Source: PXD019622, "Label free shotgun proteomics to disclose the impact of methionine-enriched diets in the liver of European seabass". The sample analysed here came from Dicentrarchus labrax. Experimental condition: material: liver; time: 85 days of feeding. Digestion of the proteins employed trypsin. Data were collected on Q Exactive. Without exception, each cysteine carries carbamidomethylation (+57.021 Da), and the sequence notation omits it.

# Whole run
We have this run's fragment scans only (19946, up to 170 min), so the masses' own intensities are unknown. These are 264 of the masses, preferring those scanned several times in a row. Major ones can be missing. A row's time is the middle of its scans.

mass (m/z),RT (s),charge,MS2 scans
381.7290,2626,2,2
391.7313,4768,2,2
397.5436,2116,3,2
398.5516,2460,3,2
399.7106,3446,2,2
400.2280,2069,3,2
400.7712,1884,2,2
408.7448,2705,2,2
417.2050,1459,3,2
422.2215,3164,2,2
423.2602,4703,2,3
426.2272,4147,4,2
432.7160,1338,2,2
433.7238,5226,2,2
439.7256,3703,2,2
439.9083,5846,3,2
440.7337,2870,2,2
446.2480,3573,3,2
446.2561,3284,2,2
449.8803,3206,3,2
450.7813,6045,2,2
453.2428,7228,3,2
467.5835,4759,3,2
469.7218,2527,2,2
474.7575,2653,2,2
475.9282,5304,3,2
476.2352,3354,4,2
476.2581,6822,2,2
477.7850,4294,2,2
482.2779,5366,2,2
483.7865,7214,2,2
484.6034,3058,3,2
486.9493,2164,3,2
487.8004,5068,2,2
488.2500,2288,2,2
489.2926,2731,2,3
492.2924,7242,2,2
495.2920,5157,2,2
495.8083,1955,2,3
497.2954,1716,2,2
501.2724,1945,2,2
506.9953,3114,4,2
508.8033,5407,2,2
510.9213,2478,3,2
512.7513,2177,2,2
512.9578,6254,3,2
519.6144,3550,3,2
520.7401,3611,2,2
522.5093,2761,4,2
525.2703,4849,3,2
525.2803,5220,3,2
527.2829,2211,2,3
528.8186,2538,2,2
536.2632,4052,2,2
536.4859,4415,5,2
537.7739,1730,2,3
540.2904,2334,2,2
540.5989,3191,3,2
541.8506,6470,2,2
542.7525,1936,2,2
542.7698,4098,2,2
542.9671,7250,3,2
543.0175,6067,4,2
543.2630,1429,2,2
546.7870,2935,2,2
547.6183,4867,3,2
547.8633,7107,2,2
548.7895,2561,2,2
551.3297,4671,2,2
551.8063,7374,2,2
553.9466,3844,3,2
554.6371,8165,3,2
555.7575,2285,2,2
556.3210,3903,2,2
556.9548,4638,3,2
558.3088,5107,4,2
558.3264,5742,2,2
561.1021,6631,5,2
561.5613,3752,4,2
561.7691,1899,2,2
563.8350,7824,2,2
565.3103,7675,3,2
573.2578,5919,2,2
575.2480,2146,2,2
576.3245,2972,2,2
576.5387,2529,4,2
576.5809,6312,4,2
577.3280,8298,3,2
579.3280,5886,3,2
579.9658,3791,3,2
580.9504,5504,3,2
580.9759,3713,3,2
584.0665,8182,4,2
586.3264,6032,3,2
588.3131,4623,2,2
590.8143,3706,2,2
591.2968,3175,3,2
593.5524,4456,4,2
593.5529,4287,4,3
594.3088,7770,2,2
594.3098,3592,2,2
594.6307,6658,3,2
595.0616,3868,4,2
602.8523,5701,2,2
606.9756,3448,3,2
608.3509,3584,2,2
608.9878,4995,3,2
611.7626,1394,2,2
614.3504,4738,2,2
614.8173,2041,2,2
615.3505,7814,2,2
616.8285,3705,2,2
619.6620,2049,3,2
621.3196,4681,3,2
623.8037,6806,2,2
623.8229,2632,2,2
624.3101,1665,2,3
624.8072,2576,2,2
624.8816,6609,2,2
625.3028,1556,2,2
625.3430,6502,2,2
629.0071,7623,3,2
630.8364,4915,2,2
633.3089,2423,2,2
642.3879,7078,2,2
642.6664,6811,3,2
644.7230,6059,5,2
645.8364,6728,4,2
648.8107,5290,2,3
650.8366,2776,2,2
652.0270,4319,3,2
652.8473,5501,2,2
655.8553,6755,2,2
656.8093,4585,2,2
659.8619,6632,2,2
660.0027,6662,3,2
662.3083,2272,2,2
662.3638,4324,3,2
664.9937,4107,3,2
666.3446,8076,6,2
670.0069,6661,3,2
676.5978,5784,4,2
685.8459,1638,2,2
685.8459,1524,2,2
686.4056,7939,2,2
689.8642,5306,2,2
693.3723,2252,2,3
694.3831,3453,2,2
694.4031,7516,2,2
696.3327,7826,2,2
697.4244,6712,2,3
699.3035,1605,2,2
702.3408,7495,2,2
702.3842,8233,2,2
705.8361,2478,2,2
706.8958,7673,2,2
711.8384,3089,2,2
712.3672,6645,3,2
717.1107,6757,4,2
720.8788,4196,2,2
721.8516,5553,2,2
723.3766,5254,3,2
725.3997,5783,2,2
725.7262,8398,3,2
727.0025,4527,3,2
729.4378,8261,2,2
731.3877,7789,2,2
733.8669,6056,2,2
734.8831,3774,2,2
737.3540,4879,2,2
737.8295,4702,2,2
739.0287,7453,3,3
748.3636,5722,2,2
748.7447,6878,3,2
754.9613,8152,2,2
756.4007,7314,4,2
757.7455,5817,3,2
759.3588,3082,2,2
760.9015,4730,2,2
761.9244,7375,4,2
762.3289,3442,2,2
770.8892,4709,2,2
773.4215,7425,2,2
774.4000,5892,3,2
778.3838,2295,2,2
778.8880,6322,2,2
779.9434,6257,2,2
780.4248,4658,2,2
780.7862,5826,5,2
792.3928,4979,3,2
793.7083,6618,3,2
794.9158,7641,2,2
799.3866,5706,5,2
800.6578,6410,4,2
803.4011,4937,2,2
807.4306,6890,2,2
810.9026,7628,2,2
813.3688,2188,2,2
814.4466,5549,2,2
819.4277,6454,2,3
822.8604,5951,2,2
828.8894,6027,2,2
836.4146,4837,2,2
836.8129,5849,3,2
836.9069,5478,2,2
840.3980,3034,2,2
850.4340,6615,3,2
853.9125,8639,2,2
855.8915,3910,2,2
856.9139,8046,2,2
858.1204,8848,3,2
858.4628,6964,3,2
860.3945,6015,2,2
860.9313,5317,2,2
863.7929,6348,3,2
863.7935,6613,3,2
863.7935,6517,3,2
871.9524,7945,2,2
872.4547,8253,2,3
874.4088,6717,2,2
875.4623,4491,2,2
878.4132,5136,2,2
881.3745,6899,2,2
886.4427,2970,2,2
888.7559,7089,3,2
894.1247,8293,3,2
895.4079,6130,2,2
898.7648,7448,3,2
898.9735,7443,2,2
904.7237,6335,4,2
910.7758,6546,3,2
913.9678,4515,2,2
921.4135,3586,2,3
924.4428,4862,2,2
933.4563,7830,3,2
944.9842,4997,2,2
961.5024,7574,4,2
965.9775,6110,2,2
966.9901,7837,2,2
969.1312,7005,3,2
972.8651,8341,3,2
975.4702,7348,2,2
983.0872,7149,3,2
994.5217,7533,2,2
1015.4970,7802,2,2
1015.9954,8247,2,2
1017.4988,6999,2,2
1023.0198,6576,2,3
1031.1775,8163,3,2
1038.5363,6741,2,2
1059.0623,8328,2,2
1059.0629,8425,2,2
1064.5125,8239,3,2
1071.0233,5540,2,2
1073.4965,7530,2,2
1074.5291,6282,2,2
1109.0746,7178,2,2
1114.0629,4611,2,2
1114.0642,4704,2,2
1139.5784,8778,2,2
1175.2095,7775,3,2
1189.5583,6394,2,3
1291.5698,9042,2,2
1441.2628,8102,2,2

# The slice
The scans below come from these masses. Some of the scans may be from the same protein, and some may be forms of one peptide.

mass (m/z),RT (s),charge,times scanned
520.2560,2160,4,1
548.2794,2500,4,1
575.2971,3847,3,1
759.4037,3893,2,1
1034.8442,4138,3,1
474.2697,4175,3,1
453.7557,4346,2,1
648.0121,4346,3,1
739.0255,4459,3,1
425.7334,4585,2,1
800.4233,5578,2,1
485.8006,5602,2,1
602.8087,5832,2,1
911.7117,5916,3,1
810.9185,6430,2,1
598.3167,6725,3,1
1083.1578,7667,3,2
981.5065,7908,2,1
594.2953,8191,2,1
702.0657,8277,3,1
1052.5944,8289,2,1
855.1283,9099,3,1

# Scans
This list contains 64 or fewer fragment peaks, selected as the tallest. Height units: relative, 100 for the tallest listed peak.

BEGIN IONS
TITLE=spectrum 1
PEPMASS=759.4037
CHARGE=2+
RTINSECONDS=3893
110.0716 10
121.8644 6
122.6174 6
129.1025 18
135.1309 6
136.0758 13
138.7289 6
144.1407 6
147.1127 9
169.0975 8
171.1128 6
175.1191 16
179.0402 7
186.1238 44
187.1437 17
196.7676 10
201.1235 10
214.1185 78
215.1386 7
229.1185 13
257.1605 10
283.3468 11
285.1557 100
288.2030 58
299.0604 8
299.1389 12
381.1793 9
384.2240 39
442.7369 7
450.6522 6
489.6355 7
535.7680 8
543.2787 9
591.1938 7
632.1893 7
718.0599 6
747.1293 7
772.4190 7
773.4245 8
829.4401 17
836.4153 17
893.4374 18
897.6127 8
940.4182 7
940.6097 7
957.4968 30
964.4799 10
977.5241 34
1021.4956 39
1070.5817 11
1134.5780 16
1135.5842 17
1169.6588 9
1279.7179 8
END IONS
Ranked matches:
1) NVAVIGAGPSGLTSM[+15.9949]K - 99%
Protein: Flavin-containing monooxygenase (LOC127350568, A0A8C4DID8)
Fragment assignments: 147.1127: y1, 381.1793: y3, 836.4153: y8, 893.4374: y9, 964.4799: y10, 1021.4956: y11, 1134.5780: y12, 214.1185: b2, 285.1557: b3, 384.2240: b4, 129.1025: y1-H2O, 772.4190: y8-CH4SO, 829.4401: y9-CH4SO, 957.4968: y11-CH4SO, 1070.5817: y12-CH4SO, 186.1238: a2, 257.1605: a3, 171.1128: int(VA), 187.1437: int(LT-CO), 215.1386: int(LT), 543.2787: int(PSGLTS), 1135.5842: y12+i

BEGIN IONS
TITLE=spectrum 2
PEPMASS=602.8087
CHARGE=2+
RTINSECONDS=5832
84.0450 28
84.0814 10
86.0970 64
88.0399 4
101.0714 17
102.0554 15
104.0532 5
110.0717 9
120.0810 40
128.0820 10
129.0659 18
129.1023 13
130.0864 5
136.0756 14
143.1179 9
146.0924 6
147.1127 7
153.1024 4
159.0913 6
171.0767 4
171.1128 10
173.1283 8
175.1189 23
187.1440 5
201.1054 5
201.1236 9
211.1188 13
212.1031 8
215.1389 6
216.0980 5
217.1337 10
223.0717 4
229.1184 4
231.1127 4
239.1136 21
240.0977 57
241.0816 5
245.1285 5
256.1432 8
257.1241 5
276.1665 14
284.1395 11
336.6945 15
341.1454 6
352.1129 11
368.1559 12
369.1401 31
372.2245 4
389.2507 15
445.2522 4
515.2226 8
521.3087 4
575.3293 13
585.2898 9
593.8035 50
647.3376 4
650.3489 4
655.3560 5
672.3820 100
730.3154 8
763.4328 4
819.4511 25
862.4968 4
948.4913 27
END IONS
Ranked matches:
1) QQEFPWLTR - 99%
Protein: 2-hydroxyacyl-CoA lyase 1 (hacl1, A0A8C4H9B8)
Fragment assignments: 175.1189: y1, 276.1665: y2, 389.2507: y3, 575.3293: y4, 672.3820: y5, 336.6945: y5²⁺, 819.4511: y6, 948.4913: y7, 257.1241: b2, 372.2245: y3-NH3, 655.3560: y5-NH3, 239.1136: b2-H2O, 240.0977: b2-NH3, 368.1559: b3-H2O, 369.1401: b3-NH3, 515.2226: b4-H2O, 101.0714: a1, 593.8035: precursor-H2O²⁺, 187.1440: int(LT-CO), 215.1389: int(LT), 217.1337: int(FP-CO), 245.1285: int(FP), 256.1432: int(PW-CO), 284.1395: int(PW), 84.0450: imm(E-H2O), 86.0970: imm(L/I), 102.0554: imm(E), 120.0810: imm(F), 159.0913: imm(W)

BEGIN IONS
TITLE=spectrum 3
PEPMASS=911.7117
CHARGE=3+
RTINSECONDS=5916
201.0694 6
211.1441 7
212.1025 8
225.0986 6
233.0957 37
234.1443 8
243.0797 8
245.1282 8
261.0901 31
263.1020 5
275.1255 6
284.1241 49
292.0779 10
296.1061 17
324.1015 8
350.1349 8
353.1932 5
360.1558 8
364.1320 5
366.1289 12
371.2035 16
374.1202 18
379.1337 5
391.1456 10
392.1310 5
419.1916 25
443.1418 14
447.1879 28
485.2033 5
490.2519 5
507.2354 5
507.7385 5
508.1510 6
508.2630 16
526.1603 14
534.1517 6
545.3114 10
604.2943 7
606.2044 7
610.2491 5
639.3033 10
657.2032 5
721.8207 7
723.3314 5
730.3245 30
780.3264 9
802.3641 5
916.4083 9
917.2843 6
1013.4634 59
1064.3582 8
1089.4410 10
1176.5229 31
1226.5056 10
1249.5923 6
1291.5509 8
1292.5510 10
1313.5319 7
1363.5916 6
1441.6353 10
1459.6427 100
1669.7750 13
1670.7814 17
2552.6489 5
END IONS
Ranked matches:
1) EMMCYSDFPIPADYPNYMHHSK - 99%
Protein: Flavin-containing monooxygenase (LOC127350568, A0A8C4DID8)
Fragment assignments: 234.1443: y2, 371.2035: y3, 508.2630: y4, 639.3033: y5, 802.3641: y6, 916.4083: y7, 1013.4634: y8, 507.2354: y8²⁺, 1176.5229: y9, 1291.5509: y10, 1459.6427: y12, 730.3245: y12²⁺, 1669.7750: y14, 261.0901: b2, 392.1310: b3, 917.2843: b7, 1064.3582: b8, 353.1932: y3-H2O, 490.2519: y4-H2O, 1441.6353: y12-H2O, 243.0797: b2-H2O, 374.1202: b3-H2O, 534.1517: b4-H2O, 233.0957: a2, 364.1320: a3, 211.1441: int(PI), 212.1025: int(PN), 225.0986: int(HS), 245.1282: int(FP), 263.1020: int(DF), 275.1255: int(HH), 284.1241: int(PAD), 292.0779: int(MC), 296.1061: int(CY-CO), 324.1015: int(CY), 350.1349: int(SDF), 360.1558: int(DFP), 366.1289: int(YSD), 447.1879: int(SDFP), 526.1603: int(CYSD), 780.3264: int(PNYMHH), 507.7385: y8²⁺+i, 1292.5510: y10+i, 1670.7814: y14+i

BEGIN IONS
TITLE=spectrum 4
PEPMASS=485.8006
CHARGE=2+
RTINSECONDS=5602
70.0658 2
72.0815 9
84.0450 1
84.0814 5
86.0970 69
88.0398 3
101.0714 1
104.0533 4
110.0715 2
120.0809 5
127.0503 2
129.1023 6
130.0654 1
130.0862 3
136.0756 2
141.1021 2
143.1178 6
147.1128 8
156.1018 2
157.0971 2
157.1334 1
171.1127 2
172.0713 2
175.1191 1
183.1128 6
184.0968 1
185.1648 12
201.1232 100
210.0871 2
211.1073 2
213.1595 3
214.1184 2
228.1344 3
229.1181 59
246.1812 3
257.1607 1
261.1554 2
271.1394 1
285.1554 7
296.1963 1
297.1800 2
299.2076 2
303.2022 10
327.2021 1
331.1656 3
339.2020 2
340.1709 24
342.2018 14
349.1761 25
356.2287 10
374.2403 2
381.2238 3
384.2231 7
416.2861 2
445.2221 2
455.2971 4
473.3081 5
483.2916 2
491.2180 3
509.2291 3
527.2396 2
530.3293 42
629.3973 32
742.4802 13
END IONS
Ranked matches:
1) DLLVGGLGVK - 99%
Protein: VWFA domain-containing protein (col6a1, A0A8P4GLQ6)
Fragment assignments: 147.1128: y1, 246.1812: y2, 303.2022: y3, 416.2861: y4, 473.3081: y5, 530.3293: y6, 629.3973: y7, 742.4802: y8, 229.1181: b2, 342.2018: b3, 129.1023: y1-H2O, 130.0862: y1-NH3, 211.1073: b2-H2O, 88.0398: a1, 201.1232: a2, 143.1178: int(GL-CO), 157.0971: int(VG), 171.1127: int(GL), 185.1648: int(LV-CO), 213.1595: int(LV), 214.1184: int(VGG), 228.1344: int(GGL), 285.1554: int(GGLG), 327.2021: int(LVGG), 72.0815: imm(V), 84.0814: imm(K-NH3), 86.0970: imm(L/I)

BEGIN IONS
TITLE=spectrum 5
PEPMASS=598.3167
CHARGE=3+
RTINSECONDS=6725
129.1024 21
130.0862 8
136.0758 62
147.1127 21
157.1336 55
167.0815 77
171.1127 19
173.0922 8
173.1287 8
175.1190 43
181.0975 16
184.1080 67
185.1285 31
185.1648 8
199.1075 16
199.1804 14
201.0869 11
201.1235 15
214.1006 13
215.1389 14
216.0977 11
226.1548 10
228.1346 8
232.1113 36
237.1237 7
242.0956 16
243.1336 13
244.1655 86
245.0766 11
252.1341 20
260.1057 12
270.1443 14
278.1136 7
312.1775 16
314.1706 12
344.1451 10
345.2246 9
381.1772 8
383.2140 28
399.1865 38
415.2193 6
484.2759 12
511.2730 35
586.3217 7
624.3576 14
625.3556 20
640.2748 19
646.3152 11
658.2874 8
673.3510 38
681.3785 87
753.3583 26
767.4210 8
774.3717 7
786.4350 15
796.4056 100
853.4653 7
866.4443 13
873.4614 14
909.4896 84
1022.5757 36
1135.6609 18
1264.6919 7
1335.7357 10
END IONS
Ranked matches:
1) QMPTAELLLDGLQAHR - 99%
Protein: Acyl-CoA dehydrogenase family member 11 (A0A8C4HCT3)
Fragment assignments: 175.1190: y1, 312.1775: y2, 383.2140: y3, 511.2730: y4, 624.3576: y5, 681.3785: y6, 796.4056: y7, 909.4896: y8, 1022.5757: y9, 1135.6609: y10, 1264.6919: y11, 1335.7357: y12, 767.4210: y14²⁺, 260.1057: b2, 658.2874: b6, 242.0956: b2-H2O, 640.2748: b6-H2O, 753.3583: b7-H2O, 866.4443: b8-H2O, 232.1113: a2, 171.1127: int(GL), 173.0922: int(TA), 181.0975: int(PT-H2O), 199.1075: int(PT), 201.0869: int(AE), 215.1389: int(EL-CO), 243.1336: int(EL), 252.1341: int(PTA-H2O), 270.1443: int(PTA), 314.1706: int(AEL), 399.1865: int(PTAE), 415.2193: int(TAEL), 625.3556: int(PTAELL)

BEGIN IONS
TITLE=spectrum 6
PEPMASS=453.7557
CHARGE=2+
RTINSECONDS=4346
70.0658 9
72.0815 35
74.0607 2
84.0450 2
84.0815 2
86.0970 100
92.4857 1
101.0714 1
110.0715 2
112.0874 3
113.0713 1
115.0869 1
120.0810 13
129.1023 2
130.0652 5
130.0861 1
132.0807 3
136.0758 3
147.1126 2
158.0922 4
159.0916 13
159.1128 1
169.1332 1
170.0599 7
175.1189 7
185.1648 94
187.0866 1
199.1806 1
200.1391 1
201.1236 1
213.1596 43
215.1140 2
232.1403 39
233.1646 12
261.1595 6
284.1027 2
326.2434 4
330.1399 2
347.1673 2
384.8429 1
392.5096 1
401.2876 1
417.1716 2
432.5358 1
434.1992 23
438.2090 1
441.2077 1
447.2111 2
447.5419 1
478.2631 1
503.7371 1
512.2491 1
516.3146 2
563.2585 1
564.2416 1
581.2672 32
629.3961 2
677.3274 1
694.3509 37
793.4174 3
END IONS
Ranked matches:
1) LVLFSDGR - 99%
Protein: VWFA domain-containing protein (col6a1, A0A8P4GLQ6)
Fragment assignments: 175.1189: y1, 232.1403: y2, 347.1673: y3, 434.1992: y4, 581.2672: y5, 694.3509: y6, 793.4174: y7, 213.1596: b2, 326.2434: b3, 158.0922: y1-NH3, 215.1140: y2-NH3, 330.1399: y3-NH3, 417.1716: y4-NH3, 563.2585: y5-H2O, 564.2416: y5-NH3, 677.3274: y6-NH3, 185.1648: a2, 233.1646: int(LF-CO), 261.1595: int(LF), 72.0815: imm(V), 86.0970: imm(L/I), 112.0874: imm(R-NH3), 120.0810: imm(F)

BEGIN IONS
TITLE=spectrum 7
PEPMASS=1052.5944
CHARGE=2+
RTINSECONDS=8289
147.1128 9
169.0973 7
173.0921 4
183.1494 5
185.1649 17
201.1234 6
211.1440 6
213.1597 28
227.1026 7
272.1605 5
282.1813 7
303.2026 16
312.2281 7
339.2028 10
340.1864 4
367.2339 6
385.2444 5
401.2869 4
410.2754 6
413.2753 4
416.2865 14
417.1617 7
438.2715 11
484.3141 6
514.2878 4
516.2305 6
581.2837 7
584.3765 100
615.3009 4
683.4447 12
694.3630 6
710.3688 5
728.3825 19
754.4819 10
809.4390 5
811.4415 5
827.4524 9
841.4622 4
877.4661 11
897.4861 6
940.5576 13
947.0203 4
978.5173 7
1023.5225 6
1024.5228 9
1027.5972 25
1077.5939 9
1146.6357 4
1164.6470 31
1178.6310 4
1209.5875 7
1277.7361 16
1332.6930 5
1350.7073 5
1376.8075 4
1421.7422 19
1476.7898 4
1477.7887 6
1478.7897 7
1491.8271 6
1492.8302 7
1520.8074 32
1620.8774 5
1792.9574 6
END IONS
Ranked matches:
1) VLVTAEDVLHSWAVPALGVK - 99%
Protein: Cytochrome c oxidase subunit 2 (COX2, A0A0A7BWW5)
Fragment assignments: 147.1128: y1, 303.2026: y3, 416.2865: y4, 584.3765: y6, 683.4447: y7, 754.4819: y8, 940.5576: y9, 1027.5972: y10, 1277.7361: y12, 1376.8075: y13, 1491.8271: y14, 1620.8774: y15, 1792.9574: y17, 213.1597: b2, 312.2281: b3, 413.2753: b4, 484.3141: b5, 728.3825: b7, 827.4524: b8, 1077.5939: b10, 1350.7073: b12, 1421.7422: b13, 1520.8074: b14, 809.4390: b15²⁺, 710.3688: b7-H2O, 1332.6930: b12-H2O, 185.1649: a2, 169.0973: int(PA), 173.0921: int(TA), 201.1234: int(VT), 272.1605: int(VTA), 282.1813: int(PAL), 339.2028: int(AVPA), 385.2444: int(LVTA), 417.1617: int(TAED), 438.2715: int(PALGV), 1492.8302: y14+i

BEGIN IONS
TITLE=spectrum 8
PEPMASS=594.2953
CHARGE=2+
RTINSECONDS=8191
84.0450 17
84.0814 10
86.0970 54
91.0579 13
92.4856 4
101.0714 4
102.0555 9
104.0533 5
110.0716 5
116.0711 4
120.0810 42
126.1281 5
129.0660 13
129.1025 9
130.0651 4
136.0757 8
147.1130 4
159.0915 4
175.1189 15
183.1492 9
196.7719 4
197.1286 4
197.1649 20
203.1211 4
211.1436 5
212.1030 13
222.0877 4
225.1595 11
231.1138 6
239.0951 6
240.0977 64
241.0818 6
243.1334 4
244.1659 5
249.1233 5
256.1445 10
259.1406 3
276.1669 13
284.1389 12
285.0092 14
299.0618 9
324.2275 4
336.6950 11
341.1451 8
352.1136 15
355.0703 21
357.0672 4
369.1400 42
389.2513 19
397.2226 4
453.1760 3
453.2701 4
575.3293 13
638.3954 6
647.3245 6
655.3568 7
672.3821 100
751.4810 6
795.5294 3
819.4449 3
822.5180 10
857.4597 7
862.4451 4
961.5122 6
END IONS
Compared with scan 2, this peptide measures about 17.03 Da lighter. The peaks in common include scan 2's y1, y2, y3, y4, y5, y5²⁺ and y6. Shifted by that mass: that scan's b2 to 240.0977.
Ranked matches:
1) [-17.0265]-QQEFPWLTR - 99%
Protein: 2-hydroxyacyl-CoA lyase 1 (hacl1, A0A8C4H9B8)
Fragment assignments: 175.1189: y1, 276.1669: y2, 389.2513: y3, 575.3293: y4, 672.3821: y5, 336.6950: y5²⁺, 819.4449: y6, 240.0977: b2, 369.1400: b3, 259.1406: y2-NH3, 655.3568: y5-NH3, 222.0877: b2-H2O, 352.1136: b3-NH3, 84.0450: a1, 212.1030: a2, 341.1451: a3, 256.1445: int(PW-CO), 284.1389: int(PW), 397.2226: int(PWL), 86.0970: imm(L/I), 101.0714: imm(Q), 102.0555: imm(E), 120.0810: imm(F), 159.0915: imm(W)

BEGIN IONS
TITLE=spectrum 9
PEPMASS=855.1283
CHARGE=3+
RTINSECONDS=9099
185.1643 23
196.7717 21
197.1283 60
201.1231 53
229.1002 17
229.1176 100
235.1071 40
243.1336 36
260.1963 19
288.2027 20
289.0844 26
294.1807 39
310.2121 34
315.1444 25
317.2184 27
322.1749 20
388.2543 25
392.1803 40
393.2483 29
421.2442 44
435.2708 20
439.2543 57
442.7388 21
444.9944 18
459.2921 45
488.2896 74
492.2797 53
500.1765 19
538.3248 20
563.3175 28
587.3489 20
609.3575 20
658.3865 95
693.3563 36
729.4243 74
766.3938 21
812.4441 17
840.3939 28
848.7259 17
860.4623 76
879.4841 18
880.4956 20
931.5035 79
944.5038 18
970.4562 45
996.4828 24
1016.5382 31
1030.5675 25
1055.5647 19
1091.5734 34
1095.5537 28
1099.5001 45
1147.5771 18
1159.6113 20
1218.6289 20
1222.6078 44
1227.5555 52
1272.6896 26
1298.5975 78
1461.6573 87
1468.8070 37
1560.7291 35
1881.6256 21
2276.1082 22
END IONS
Ranked matches:
1) VEYMFGIVGVPVIEVAMAAQAAGIK - 99%
Protein: 2-hydroxyacyl-CoA lyase 1 (hacl1, A0A8C4H9B8)
Fragment assignments: 260.1963: y2, 317.2184: y3, 388.2543: y4, 459.2921: y5, 587.3489: y6, 294.1807: y6²⁺, 658.3865: y7, 729.4243: y8, 860.4623: y9, 931.5035: y10, 1030.5675: y11, 1159.6113: y12, 1272.6896: y13, 1468.8070: y15, 229.1176: b2, 392.1803: b3, 840.3939: b7, 996.4828: b9, 1095.5537: b10, 201.1231: a2, 310.2121: int(PVI), 439.2543: int(PVIE), 538.3248: int(PVIEV), 609.3575: int(PVIEVA)

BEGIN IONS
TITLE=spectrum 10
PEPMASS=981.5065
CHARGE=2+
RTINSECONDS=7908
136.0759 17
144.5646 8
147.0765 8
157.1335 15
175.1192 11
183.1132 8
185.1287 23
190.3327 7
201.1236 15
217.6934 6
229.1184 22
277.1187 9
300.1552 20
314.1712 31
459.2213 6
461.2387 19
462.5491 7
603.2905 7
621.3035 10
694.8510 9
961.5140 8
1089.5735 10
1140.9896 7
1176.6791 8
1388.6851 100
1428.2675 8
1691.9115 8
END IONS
Ranked matches:
1) ALEFIPSDQQVISEMVR - 99%
Protein: Pumilio homolog 1 (pum1, A0A8C4IGA8)
Fragment assignments: 175.1192: y1, 621.3035: y5, 961.5140: y8, 1089.5735: y9, 1388.6851: y12, 694.8510: y12²⁺, 185.1287: b2, 314.1712: b3, 461.2387: b4, 603.2905: y5-H2O, 157.1335: a2, 183.1132: int(IS-H2O), 201.1236: int(IS), 277.1187: int(EF)

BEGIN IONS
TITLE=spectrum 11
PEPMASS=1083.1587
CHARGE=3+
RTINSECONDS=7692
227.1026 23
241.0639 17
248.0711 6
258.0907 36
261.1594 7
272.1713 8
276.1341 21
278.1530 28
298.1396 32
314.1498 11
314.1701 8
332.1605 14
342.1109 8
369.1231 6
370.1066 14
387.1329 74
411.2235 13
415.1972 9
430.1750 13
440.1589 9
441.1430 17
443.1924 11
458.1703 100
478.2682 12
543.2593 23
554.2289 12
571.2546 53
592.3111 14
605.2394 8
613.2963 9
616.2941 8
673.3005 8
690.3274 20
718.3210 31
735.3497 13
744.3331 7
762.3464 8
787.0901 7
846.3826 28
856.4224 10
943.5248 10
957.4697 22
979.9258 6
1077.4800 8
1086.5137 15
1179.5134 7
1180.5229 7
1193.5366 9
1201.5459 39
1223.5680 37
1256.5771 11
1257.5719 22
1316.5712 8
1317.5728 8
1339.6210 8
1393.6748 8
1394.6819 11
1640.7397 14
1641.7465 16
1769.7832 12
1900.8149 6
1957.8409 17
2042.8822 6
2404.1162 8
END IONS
Ranked matches:
1) CPEALFQPSFLGMESCGIHETTYNSIMK - 99%
Protein: a variant or close relative of Beta-actin (actb1, A0A8C4HEH8)
Fragment assignments: 278.1530: y2, 478.2682: y4, 592.3111: y5, 856.4224: y7, 957.4697: y8, 1086.5137: y9, 1223.5680: y10, 1393.6748: y12, 1640.7397: y14, 1769.7832: y15, 1900.8149: y16, 1957.8409: y17, 1201.5459: y21²⁺, 258.0907: b2, 387.1329: b3, 458.1703: b4, 571.2546: b5, 718.3210: b6, 846.3826: b7, 1256.5771: y22-H2O²⁺, 369.1231: b3-H2O, 440.1589: b4-H2O, 430.1750: a4, 543.2593: a5, 690.3274: a6, 1077.4800: precursor-NH3³⁺, 227.1026: int(PE), 248.0711: int(SC), 261.1594: int(LF), 276.1341: int(FQ), 298.1396: int(PEA), 314.1498: int(PSF-H2O), 314.1701: int(EAL), 332.1605: int(PSF), 411.2235: int(PEAL), 1394.6819: y12+i, 1641.7465: y14+i

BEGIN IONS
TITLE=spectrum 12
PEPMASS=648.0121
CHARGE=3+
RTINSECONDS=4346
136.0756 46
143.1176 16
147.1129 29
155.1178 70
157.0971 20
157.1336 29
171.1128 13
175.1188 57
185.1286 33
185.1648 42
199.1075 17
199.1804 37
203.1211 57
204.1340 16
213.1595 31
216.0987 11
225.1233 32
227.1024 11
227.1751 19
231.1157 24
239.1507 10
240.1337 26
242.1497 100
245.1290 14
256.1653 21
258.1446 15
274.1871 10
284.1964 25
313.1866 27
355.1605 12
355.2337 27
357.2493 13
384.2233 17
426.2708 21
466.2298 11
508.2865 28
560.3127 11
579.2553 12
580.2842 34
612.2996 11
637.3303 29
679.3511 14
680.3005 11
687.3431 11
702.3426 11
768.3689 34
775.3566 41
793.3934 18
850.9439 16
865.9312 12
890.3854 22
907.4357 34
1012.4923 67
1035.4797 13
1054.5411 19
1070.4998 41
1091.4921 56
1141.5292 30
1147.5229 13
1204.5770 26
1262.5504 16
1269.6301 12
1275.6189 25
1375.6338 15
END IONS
Ranked matches:
1) LQLALQALGSEEENNKGK - 99%
Protein: PPFIA binding protein 1b (ppfibp1b, A0A8C4IHJ3)
Fragment assignments: 147.1129: y1, 204.1340: y2, 560.3127: y5, 1091.4921: y10, 1204.5770: y11, 1275.6189: y12, 702.3426: y13²⁺, 850.9439: y16²⁺, 242.1497: b2, 355.2337: b3, 426.2708: b4, 225.1233: b2-NH3, 240.1337: int(LGS-H2O), 258.1446: int(LGS), 313.1866: int(QLA), 384.2233: int(ALQA)
Probably co-isolated: LLYNNVSNFGR, 2+, precursor 648.84. Ions: 175.1188: y1, 227.1751: b2, 580.2842: y5, 679.3511: y6, 793.3934: y7, 907.4357: y8, 1070.4998: y9

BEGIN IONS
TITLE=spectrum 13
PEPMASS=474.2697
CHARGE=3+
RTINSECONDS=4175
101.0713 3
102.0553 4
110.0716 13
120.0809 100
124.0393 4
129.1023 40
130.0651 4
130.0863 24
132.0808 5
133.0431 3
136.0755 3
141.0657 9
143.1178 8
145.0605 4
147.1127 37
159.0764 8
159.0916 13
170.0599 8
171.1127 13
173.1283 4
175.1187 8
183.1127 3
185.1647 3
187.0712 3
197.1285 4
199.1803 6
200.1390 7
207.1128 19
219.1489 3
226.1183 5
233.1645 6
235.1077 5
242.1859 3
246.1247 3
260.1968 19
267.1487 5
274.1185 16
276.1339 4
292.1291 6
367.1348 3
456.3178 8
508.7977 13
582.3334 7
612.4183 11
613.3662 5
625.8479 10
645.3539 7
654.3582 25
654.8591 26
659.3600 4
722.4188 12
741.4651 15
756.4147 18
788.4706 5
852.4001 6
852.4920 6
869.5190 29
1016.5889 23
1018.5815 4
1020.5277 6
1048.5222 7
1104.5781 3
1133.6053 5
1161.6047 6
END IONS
Ranked matches:
1) IGSFFQERPVLK - 99%
Protein: Acyl-CoA dehydrogenase family member 11 (A0A8C4HCT3)
Fragment assignments: 147.1127: y1, 260.1968: y2, 456.3178: y4, 612.4183: y5, 741.4651: y6, 869.5190: y7, 1016.5889: y8, 508.7977: y8²⁺, 582.3334: y9²⁺, 625.8479: y10²⁺, 654.3582: y11²⁺, 171.1127: b2, 1161.6047: b10, 129.1023: y1-H2O, 130.0863: y1-NH3, 242.1859: y2-H2O, 852.4920: y7-NH3, 645.3539: y11-H2O²⁺, 143.1178: a2, 1133.6053: a10, 145.0605: int(GS), 197.1285: int(PV), 207.1128: int(SF-CO), 235.1077: int(SF), 274.1185: int(GSF-H2O), 276.1339: int(FQ), 292.1291: int(GSF), 101.0713: imm(Q), 102.0553: imm(E), 120.0809: imm(F), 654.8591: y11²⁺+i

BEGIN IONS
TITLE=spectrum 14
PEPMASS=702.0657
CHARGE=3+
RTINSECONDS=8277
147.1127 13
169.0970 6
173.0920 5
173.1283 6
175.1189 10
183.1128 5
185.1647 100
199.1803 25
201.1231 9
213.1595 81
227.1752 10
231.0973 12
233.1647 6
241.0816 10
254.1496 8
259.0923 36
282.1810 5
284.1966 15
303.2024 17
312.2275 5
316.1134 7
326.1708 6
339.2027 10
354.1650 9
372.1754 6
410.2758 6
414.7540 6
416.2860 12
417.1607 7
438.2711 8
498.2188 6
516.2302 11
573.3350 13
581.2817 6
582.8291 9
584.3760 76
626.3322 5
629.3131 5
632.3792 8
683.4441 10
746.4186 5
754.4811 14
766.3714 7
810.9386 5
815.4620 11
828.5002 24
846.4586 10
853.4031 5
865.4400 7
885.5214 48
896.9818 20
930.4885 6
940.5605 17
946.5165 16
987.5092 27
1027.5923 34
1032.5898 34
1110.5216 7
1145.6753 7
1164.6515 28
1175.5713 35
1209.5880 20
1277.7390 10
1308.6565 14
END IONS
Same neutral mass as scan 7, in a different charge state and at about the same time. The peaks in common include that scan's y3, y4, y6, y7, y8, y9, y10 and y12.
Ranked matches:
1) VLVTAEDVLHSWAVPALGVK - 99%
Protein: Cytochrome c oxidase subunit 2 (COX2, A0A0A7BWW5)
Fragment assignments: 147.1127: y1, 303.2024: y3, 416.2860: y4, 584.3760: y6, 683.4441: y7, 754.4811: y8, 940.5605: y9, 1027.5923: y10, 1164.6515: y11, 582.8291: y11²⁺, 1277.7390: y12, 746.4186: y14²⁺, 810.9386: y15²⁺, 846.4586: y16²⁺, 896.9818: y17²⁺, 946.5165: y18²⁺, 213.1595: b2, 312.2275: b3, 185.1647: a2, 169.0970: int(PA), 173.0920: int(TA), 173.1283: int(VT-CO), 183.1128: int(VT-H2O), 201.1231: int(VT), 282.1810: int(PAL), 316.1134: int(AED), 339.2027: int(AVPA), 417.1607: int(TAED), 438.2711: int(PALGV)

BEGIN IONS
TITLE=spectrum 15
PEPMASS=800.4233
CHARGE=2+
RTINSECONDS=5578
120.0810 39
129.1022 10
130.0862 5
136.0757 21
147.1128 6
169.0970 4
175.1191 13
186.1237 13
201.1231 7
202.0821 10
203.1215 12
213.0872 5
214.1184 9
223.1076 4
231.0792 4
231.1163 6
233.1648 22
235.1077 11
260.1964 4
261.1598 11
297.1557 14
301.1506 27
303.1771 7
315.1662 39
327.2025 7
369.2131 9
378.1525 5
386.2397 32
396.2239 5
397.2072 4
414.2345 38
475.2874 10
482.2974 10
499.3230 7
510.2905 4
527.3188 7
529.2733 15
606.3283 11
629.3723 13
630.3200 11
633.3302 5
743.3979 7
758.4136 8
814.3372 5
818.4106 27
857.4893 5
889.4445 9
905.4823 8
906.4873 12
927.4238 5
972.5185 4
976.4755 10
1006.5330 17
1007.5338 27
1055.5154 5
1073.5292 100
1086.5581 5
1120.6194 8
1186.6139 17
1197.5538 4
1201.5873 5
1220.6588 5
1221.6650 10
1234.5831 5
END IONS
Ranked matches:
1) LSNVLPSAPDMSQLK - 99%
Protein: ADP-ribosylation factor GTPase-activating protein 3 (arfgap3, A0A8C4IXA8)
Fragment assignments: 147.1128: y1, 260.1964: y2, 475.2874: y4, 606.3283: y5, 818.4106: y7, 889.4445: y8, 976.4755: y9, 1073.5292: y10, 1186.6139: y11, 201.1231: b2, 315.1662: b3, 414.2345: b4, 527.3188: b5, 129.1022: y1-H2O, 130.0862: y1-NH3, 1055.5154: y10-H2O, 297.1557: b3-H2O, 396.2239: b4-H2O, 397.2072: b4-NH3, 510.2905: b5-NH3, 386.2397: a4, 499.3230: a5, 301.1506: int(SNV), 327.2025: int(NVL), 369.2131: int(LPSA)

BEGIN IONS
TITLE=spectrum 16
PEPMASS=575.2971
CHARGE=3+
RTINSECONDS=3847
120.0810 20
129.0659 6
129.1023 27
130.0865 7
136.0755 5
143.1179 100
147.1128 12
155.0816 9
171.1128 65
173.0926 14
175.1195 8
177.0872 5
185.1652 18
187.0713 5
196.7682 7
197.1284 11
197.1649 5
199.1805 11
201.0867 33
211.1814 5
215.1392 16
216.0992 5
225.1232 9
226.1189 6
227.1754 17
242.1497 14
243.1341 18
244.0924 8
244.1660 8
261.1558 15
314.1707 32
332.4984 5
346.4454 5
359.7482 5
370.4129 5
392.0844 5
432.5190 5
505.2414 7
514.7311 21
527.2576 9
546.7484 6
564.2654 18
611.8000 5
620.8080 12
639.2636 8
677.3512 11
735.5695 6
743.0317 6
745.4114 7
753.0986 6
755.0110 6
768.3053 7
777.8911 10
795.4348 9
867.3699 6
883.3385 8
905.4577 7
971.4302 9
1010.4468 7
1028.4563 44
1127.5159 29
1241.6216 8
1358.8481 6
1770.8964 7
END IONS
Ranked matches:
1) GLAELLVGGSHYHENK - 99%
Protein: VWFA domain-containing protein (col6a1, A0A8P4GLQ6)
Fragment assignments: 147.1128: y1, 261.1558: y2, 527.2576: y4, 971.4302: y8, 1028.4563: y9, 514.7311: y9²⁺, 1127.5159: y10, 564.2654: y10²⁺, 620.8080: y11²⁺, 677.3512: y12²⁺, 171.1128: b2, 242.1497: b3, 129.1023: y1-H2O, 130.0865: y1-NH3, 1010.4468: y9-H2O, 611.8000: y11-H2O²⁺, 143.1179: a2, 173.0926: int(AE-CO), 199.1805: int(LL-CO), 201.0867: int(AE), 215.1392: int(EL-CO), 216.0992: int(EN-CO), 225.1232: int(EL-H2O), 227.1754: int(LL), 243.1341: int(EL), 244.0924: int(EN), 314.1707: int(LAE), 136.0755: imm(Y)

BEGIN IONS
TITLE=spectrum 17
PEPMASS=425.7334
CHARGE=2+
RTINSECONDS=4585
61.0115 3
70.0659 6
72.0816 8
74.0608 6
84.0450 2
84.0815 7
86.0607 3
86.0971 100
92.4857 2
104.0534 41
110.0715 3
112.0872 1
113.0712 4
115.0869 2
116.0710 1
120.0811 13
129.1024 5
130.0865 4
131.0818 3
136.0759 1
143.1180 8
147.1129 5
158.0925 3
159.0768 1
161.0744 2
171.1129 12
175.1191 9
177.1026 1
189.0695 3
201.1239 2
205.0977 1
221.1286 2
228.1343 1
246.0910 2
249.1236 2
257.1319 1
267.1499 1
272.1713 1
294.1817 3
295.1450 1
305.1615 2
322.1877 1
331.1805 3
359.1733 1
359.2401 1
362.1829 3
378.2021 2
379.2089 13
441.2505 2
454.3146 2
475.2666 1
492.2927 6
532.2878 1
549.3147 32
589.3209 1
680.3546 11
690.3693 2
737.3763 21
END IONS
Ranked matches:
1) LGMGLGFR - 99%
Protein: ADP-ribosylation factor GTPase-activating protein 3 (arfgap3, A0A8C4IXA8)
Fragment assignments: 175.1191: y1, 322.1877: y2, 379.2089: y3, 492.2927: y4, 549.3147: y5, 680.3546: y6, 737.3763: y7, 171.1129: b2, 359.1733: b4, 158.0925: y1-NH3, 305.1615: y2-NH3, 362.1829: y3-NH3, 475.2666: y4-NH3, 532.2878: y5-NH3, 143.1180: a2, 331.1805: a4, 161.0744: int(GM-CO), 177.1026: int(GF-CO), 189.0695: int(GM), 205.0977: int(GF), 228.1343: int(GLG), 246.0910: int(GMG), 86.0971: imm(L/I), 104.0534: imm(M), 112.0872: imm(R-NH3), 120.0811: imm(F)

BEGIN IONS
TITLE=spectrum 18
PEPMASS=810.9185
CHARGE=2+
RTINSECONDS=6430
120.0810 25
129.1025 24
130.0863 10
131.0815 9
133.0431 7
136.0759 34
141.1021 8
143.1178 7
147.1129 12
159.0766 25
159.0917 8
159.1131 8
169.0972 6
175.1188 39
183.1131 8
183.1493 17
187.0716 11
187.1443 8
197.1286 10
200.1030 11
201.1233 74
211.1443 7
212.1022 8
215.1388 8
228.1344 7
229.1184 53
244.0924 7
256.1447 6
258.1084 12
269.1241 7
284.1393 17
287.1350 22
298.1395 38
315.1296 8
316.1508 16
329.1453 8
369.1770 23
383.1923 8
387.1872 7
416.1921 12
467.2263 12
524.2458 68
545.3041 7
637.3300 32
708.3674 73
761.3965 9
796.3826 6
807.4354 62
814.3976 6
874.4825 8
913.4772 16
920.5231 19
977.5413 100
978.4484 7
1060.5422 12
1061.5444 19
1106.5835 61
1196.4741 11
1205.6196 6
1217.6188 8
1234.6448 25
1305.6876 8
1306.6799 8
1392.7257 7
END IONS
Ranked matches:
1) DLSAQEGLVAIGYER - 99%
Protein: Acyl-CoA dehydrogenase family member 11 (A0A8C4HCT3)
Fragment assignments: 175.1188: y1, 467.2263: y3, 524.2458: y4, 637.3300: y5, 708.3674: y6, 807.4354: y7, 920.5231: y8, 977.5413: y9, 1106.5835: y10, 1234.6448: y11, 1305.6876: y12, 229.1184: b2, 316.1508: b3, 387.1872: b4, 814.3976: b8, 287.1350: y2-NH3, 1217.6188: y11-NH3, 298.1395: b3-H2O, 369.1770: b4-H2O, 796.3826: b8-H2O, 201.1233: a2, 131.0815: int(SA-CO), 159.0766: int(SA), 187.0716: int(EG), 200.1030: int(AQ), 258.1084: int(QE), 315.1296: int(QEG), 329.1453: int(AQE), 136.0759: imm(Y), 1306.6799: y12+i

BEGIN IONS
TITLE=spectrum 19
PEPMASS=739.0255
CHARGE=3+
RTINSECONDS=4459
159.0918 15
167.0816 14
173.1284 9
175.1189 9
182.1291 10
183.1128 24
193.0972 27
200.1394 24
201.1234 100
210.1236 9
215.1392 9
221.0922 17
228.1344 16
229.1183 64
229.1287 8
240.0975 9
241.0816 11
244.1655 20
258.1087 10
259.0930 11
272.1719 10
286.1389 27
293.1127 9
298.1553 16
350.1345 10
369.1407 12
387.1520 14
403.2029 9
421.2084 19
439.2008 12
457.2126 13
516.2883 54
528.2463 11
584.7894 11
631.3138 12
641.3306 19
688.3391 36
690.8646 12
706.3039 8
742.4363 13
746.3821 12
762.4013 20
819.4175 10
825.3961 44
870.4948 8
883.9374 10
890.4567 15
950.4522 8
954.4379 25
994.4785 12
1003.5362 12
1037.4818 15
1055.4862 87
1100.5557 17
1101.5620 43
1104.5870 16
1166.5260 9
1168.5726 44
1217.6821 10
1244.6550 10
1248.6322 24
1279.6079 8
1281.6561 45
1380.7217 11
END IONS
Ranked matches:
1) VEGYEEQVLITEHGDLGNGR - 99%
Protein: F-actin-capping protein subunit alpha (A0A8C4HZ21)
Fragment assignments: 175.1189: y1, 403.2029: y4, 516.2883: y5, 631.3138: y6, 688.3391: y7, 825.3961: y8, 954.4379: y9, 1055.4862: y10, 528.2463: y10²⁺, 1168.5726: y11, 584.7894: y11²⁺, 1281.6561: y12, 641.3306: y12²⁺, 1380.7217: y13, 690.8646: y13²⁺, 819.4175: y15²⁺, 883.9374: y16²⁺, 229.1183: b2, 286.1389: b3, 1037.4818: y10-H2O, 746.3821: y14-NH3²⁺, 201.1234: a2, 193.0972: int(GY-CO), 200.1394: int(QV-CO), 215.1392: int(IT), 221.0922: int(GY), 228.1344: int(QV), 240.0975: int(EQ-H2O), 241.0816: int(EE-H2O), 258.1087: int(EQ), 259.0930: int(EE), 293.1127: int(YE), 350.1345: int(EGY), 369.1407: int(EEQ-H2O), 387.1520: int(EEQ)

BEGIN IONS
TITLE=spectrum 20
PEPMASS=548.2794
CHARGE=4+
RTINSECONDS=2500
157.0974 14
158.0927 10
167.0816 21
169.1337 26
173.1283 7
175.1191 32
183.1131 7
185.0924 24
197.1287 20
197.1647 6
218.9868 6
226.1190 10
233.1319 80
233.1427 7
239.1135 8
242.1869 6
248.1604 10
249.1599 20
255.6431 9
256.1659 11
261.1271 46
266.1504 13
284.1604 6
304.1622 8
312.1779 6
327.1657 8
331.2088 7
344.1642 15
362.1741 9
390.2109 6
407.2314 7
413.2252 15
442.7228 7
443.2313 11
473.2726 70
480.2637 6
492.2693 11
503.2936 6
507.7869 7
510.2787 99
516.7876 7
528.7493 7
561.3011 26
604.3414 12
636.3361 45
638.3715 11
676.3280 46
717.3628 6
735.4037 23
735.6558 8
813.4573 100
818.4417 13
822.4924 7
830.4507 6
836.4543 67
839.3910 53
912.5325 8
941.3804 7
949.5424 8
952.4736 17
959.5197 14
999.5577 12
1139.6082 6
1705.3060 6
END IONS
Ranked matches:
1) KLNAMYDHTMYALKPTHR - 90%
Protein: Flavin-containing monooxygenase (LOC127350568, A0A8C4DID8)
Fragment assignments: 175.1191: y1, 312.1779: y2, 413.2252: y3, 510.2787: y4, 255.6431: y4²⁺, 638.3715: y5, 822.4924: y7, 242.1869: b2, 158.0927: y1-NH3, 492.2693: y4-H2O, 528.7493: b9-H2O²⁺
Probably co-isolated: M[+15.9949]LTVYPQTK, 2+, precursor 548.79. Ions: 248.1604: y2, 261.1271: b2, 362.1741: b3, 473.2726: y4, 636.3361: y5, 735.4037: y6, 836.4543: y7, 949.5424: y8

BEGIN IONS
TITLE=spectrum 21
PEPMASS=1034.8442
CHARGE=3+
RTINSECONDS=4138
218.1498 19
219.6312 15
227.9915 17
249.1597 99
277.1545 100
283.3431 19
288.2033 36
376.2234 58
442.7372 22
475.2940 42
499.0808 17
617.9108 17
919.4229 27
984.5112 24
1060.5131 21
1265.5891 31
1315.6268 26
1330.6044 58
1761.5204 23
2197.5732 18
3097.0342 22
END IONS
Ranked matches:
1) YIVVVTDGHPITGYKEPCGGVQEAANEAK - 60%
Protein: VWFA domain-containing protein (col6a1, A0A8P4GLQ6), if the peptide is right
Fragment assignments: 218.1498: y2, 1330.6044: y13, 277.1545: b2, 376.2234: b3, 475.2940: b4, 984.5112: b9, 249.1597: a2

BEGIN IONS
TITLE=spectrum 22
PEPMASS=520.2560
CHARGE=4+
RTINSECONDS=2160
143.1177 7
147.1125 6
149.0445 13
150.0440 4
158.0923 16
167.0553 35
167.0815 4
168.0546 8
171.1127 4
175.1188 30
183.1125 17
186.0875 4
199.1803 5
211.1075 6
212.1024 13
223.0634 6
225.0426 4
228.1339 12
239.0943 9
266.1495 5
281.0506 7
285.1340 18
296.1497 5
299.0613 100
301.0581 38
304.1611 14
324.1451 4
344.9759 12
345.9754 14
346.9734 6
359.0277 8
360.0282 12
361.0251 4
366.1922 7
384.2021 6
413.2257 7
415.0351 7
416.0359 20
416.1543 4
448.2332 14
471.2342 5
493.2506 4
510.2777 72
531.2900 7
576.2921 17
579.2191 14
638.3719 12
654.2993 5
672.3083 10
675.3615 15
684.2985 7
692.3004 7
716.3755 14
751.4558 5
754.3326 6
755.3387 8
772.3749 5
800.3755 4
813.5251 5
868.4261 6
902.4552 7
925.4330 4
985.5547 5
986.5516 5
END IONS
Against scan 20, this peptide measures about 112.09 Da lighter. Shared peaks include that scan's y1, y3, y4 and y5.
Ranked matches:
1) LNAMYDHTM[+15.9949]YALKPTHR - 55%
2) LNAM[+15.9949]YDHTMYALKPTHR - 35%
Protein: Flavin-containing monooxygenase (LOC127350568, A0A8C4DID8)
Fragment assignments (best match): 175.1188: y1, 413.2257: y3, 510.2777: y4, 638.3719: y5, 751.4558: y6, 985.5547: y8, 228.1339: b2, 158.0923: y1-NH3, 493.2506: y4-NH3, 211.1075: b2-NH3, 416.1543: int(YDH), 986.5516: y8+i

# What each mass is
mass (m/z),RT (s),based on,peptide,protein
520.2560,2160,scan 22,LNAMYDHTM[+15.9949]YALKPTHR (site uncertain),Flavin-containing monooxygenase (A0A8C4DID8)
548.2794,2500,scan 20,KLNAMYDHTMYALKPTHR,Flavin-containing monooxygenase (A0A8C4DID8)
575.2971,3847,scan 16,GLAELLVGGSHYHENK,col6a1
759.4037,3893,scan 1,NVAVIGAGPSGLTSM[+15.9949]K,Flavin-containing monooxygenase (A0A8C4DID8)
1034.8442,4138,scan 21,YIVVVTDGHPITGYKEPCGGVQEAANEAK (uncertain),"col6a1, if the peptide is right"
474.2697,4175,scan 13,IGSFFQERPVLK,Acyl-CoA dehydrogenase family member 11 (A0A8C4HCT3)
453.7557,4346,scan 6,LVLFSDGR,col6a1
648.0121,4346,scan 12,LQLALQALGSEEENNKGK,ppfibp1b
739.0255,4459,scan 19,VEGYEEQVLITEHGDLGNGR,F-actin-capping protein subunit alpha (A0A8C4HZ21)
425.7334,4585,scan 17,LGMGLGFR,arfgap3
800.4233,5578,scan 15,LSNVLPSAPDMSQLK,arfgap3
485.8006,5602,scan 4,DLLVGGLGVK,col6a1
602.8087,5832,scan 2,QQEFPWLTR,hacl1
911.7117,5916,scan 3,EMMCYSDFPIPADYPNYMHHSK,Flavin-containing monooxygenase (A0A8C4DID8)
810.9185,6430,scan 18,DLSAQEGLVAIGYER,Acyl-CoA dehydrogenase family member 11 (A0A8C4HCT3)
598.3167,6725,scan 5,QMPTAELLLDGLQAHR,Acyl-CoA dehydrogenase family member 11 (A0A8C4HCT3)
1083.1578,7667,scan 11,CPEALFQPSFLGMESCGIHETTYNSIMK,a variant or close relative of actb1
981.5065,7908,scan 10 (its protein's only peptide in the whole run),ALEFIPSDQQVISEMVR,pum1 (rests on one peptide)
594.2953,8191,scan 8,[-17.0265]-QQEFPWLTR,hacl1
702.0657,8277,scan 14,VLVTAEDVLHSWAVPALGVK,COX2
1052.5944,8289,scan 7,VLVTAEDVLHSWAVPALGVK,COX2
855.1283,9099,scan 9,VEYMFGIVGVPVIEVAMAAQAAGIK,hacl1

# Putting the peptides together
- Scans 1, 3, 20 and 22: 4 peptides of Flavin-containing monooxygenase (LOC127350568, A0A8C4DID8). These scans cover residues 4-19, 65-86 and 260-277 of its 553 residues.
- Scans 2, 8 and 9: 2 peptides of 2-hydroxyacyl-CoA lyase 1 (hacl1, A0A8C4H9B8). These scans cover residues 19-43 and 557-565 of its 568 residues.
- Scans 4, 6 and 16: 3 peptides of VWFA domain-containing protein (col6a1, A0A8P4GLQ6). These scans cover residues 132-147, 739-748 and 921-928 of its 1009 residues. Scan 21 may belong here too.
- Scans 5, 13 and 18: 3 peptides of Acyl-CoA dehydrogenase family member 11 (A0A8C4HCT3). These scans cover residues 55-66, 141-155 and 317-332 of its 625 residues.
- Scans 15 and 17: 2 peptides of ADP-ribosylation factor GTPase-activating protein 3 (arfgap3, A0A8C4IXA8). These scans cover residues 312-319 and 487-501 of its 528 residues.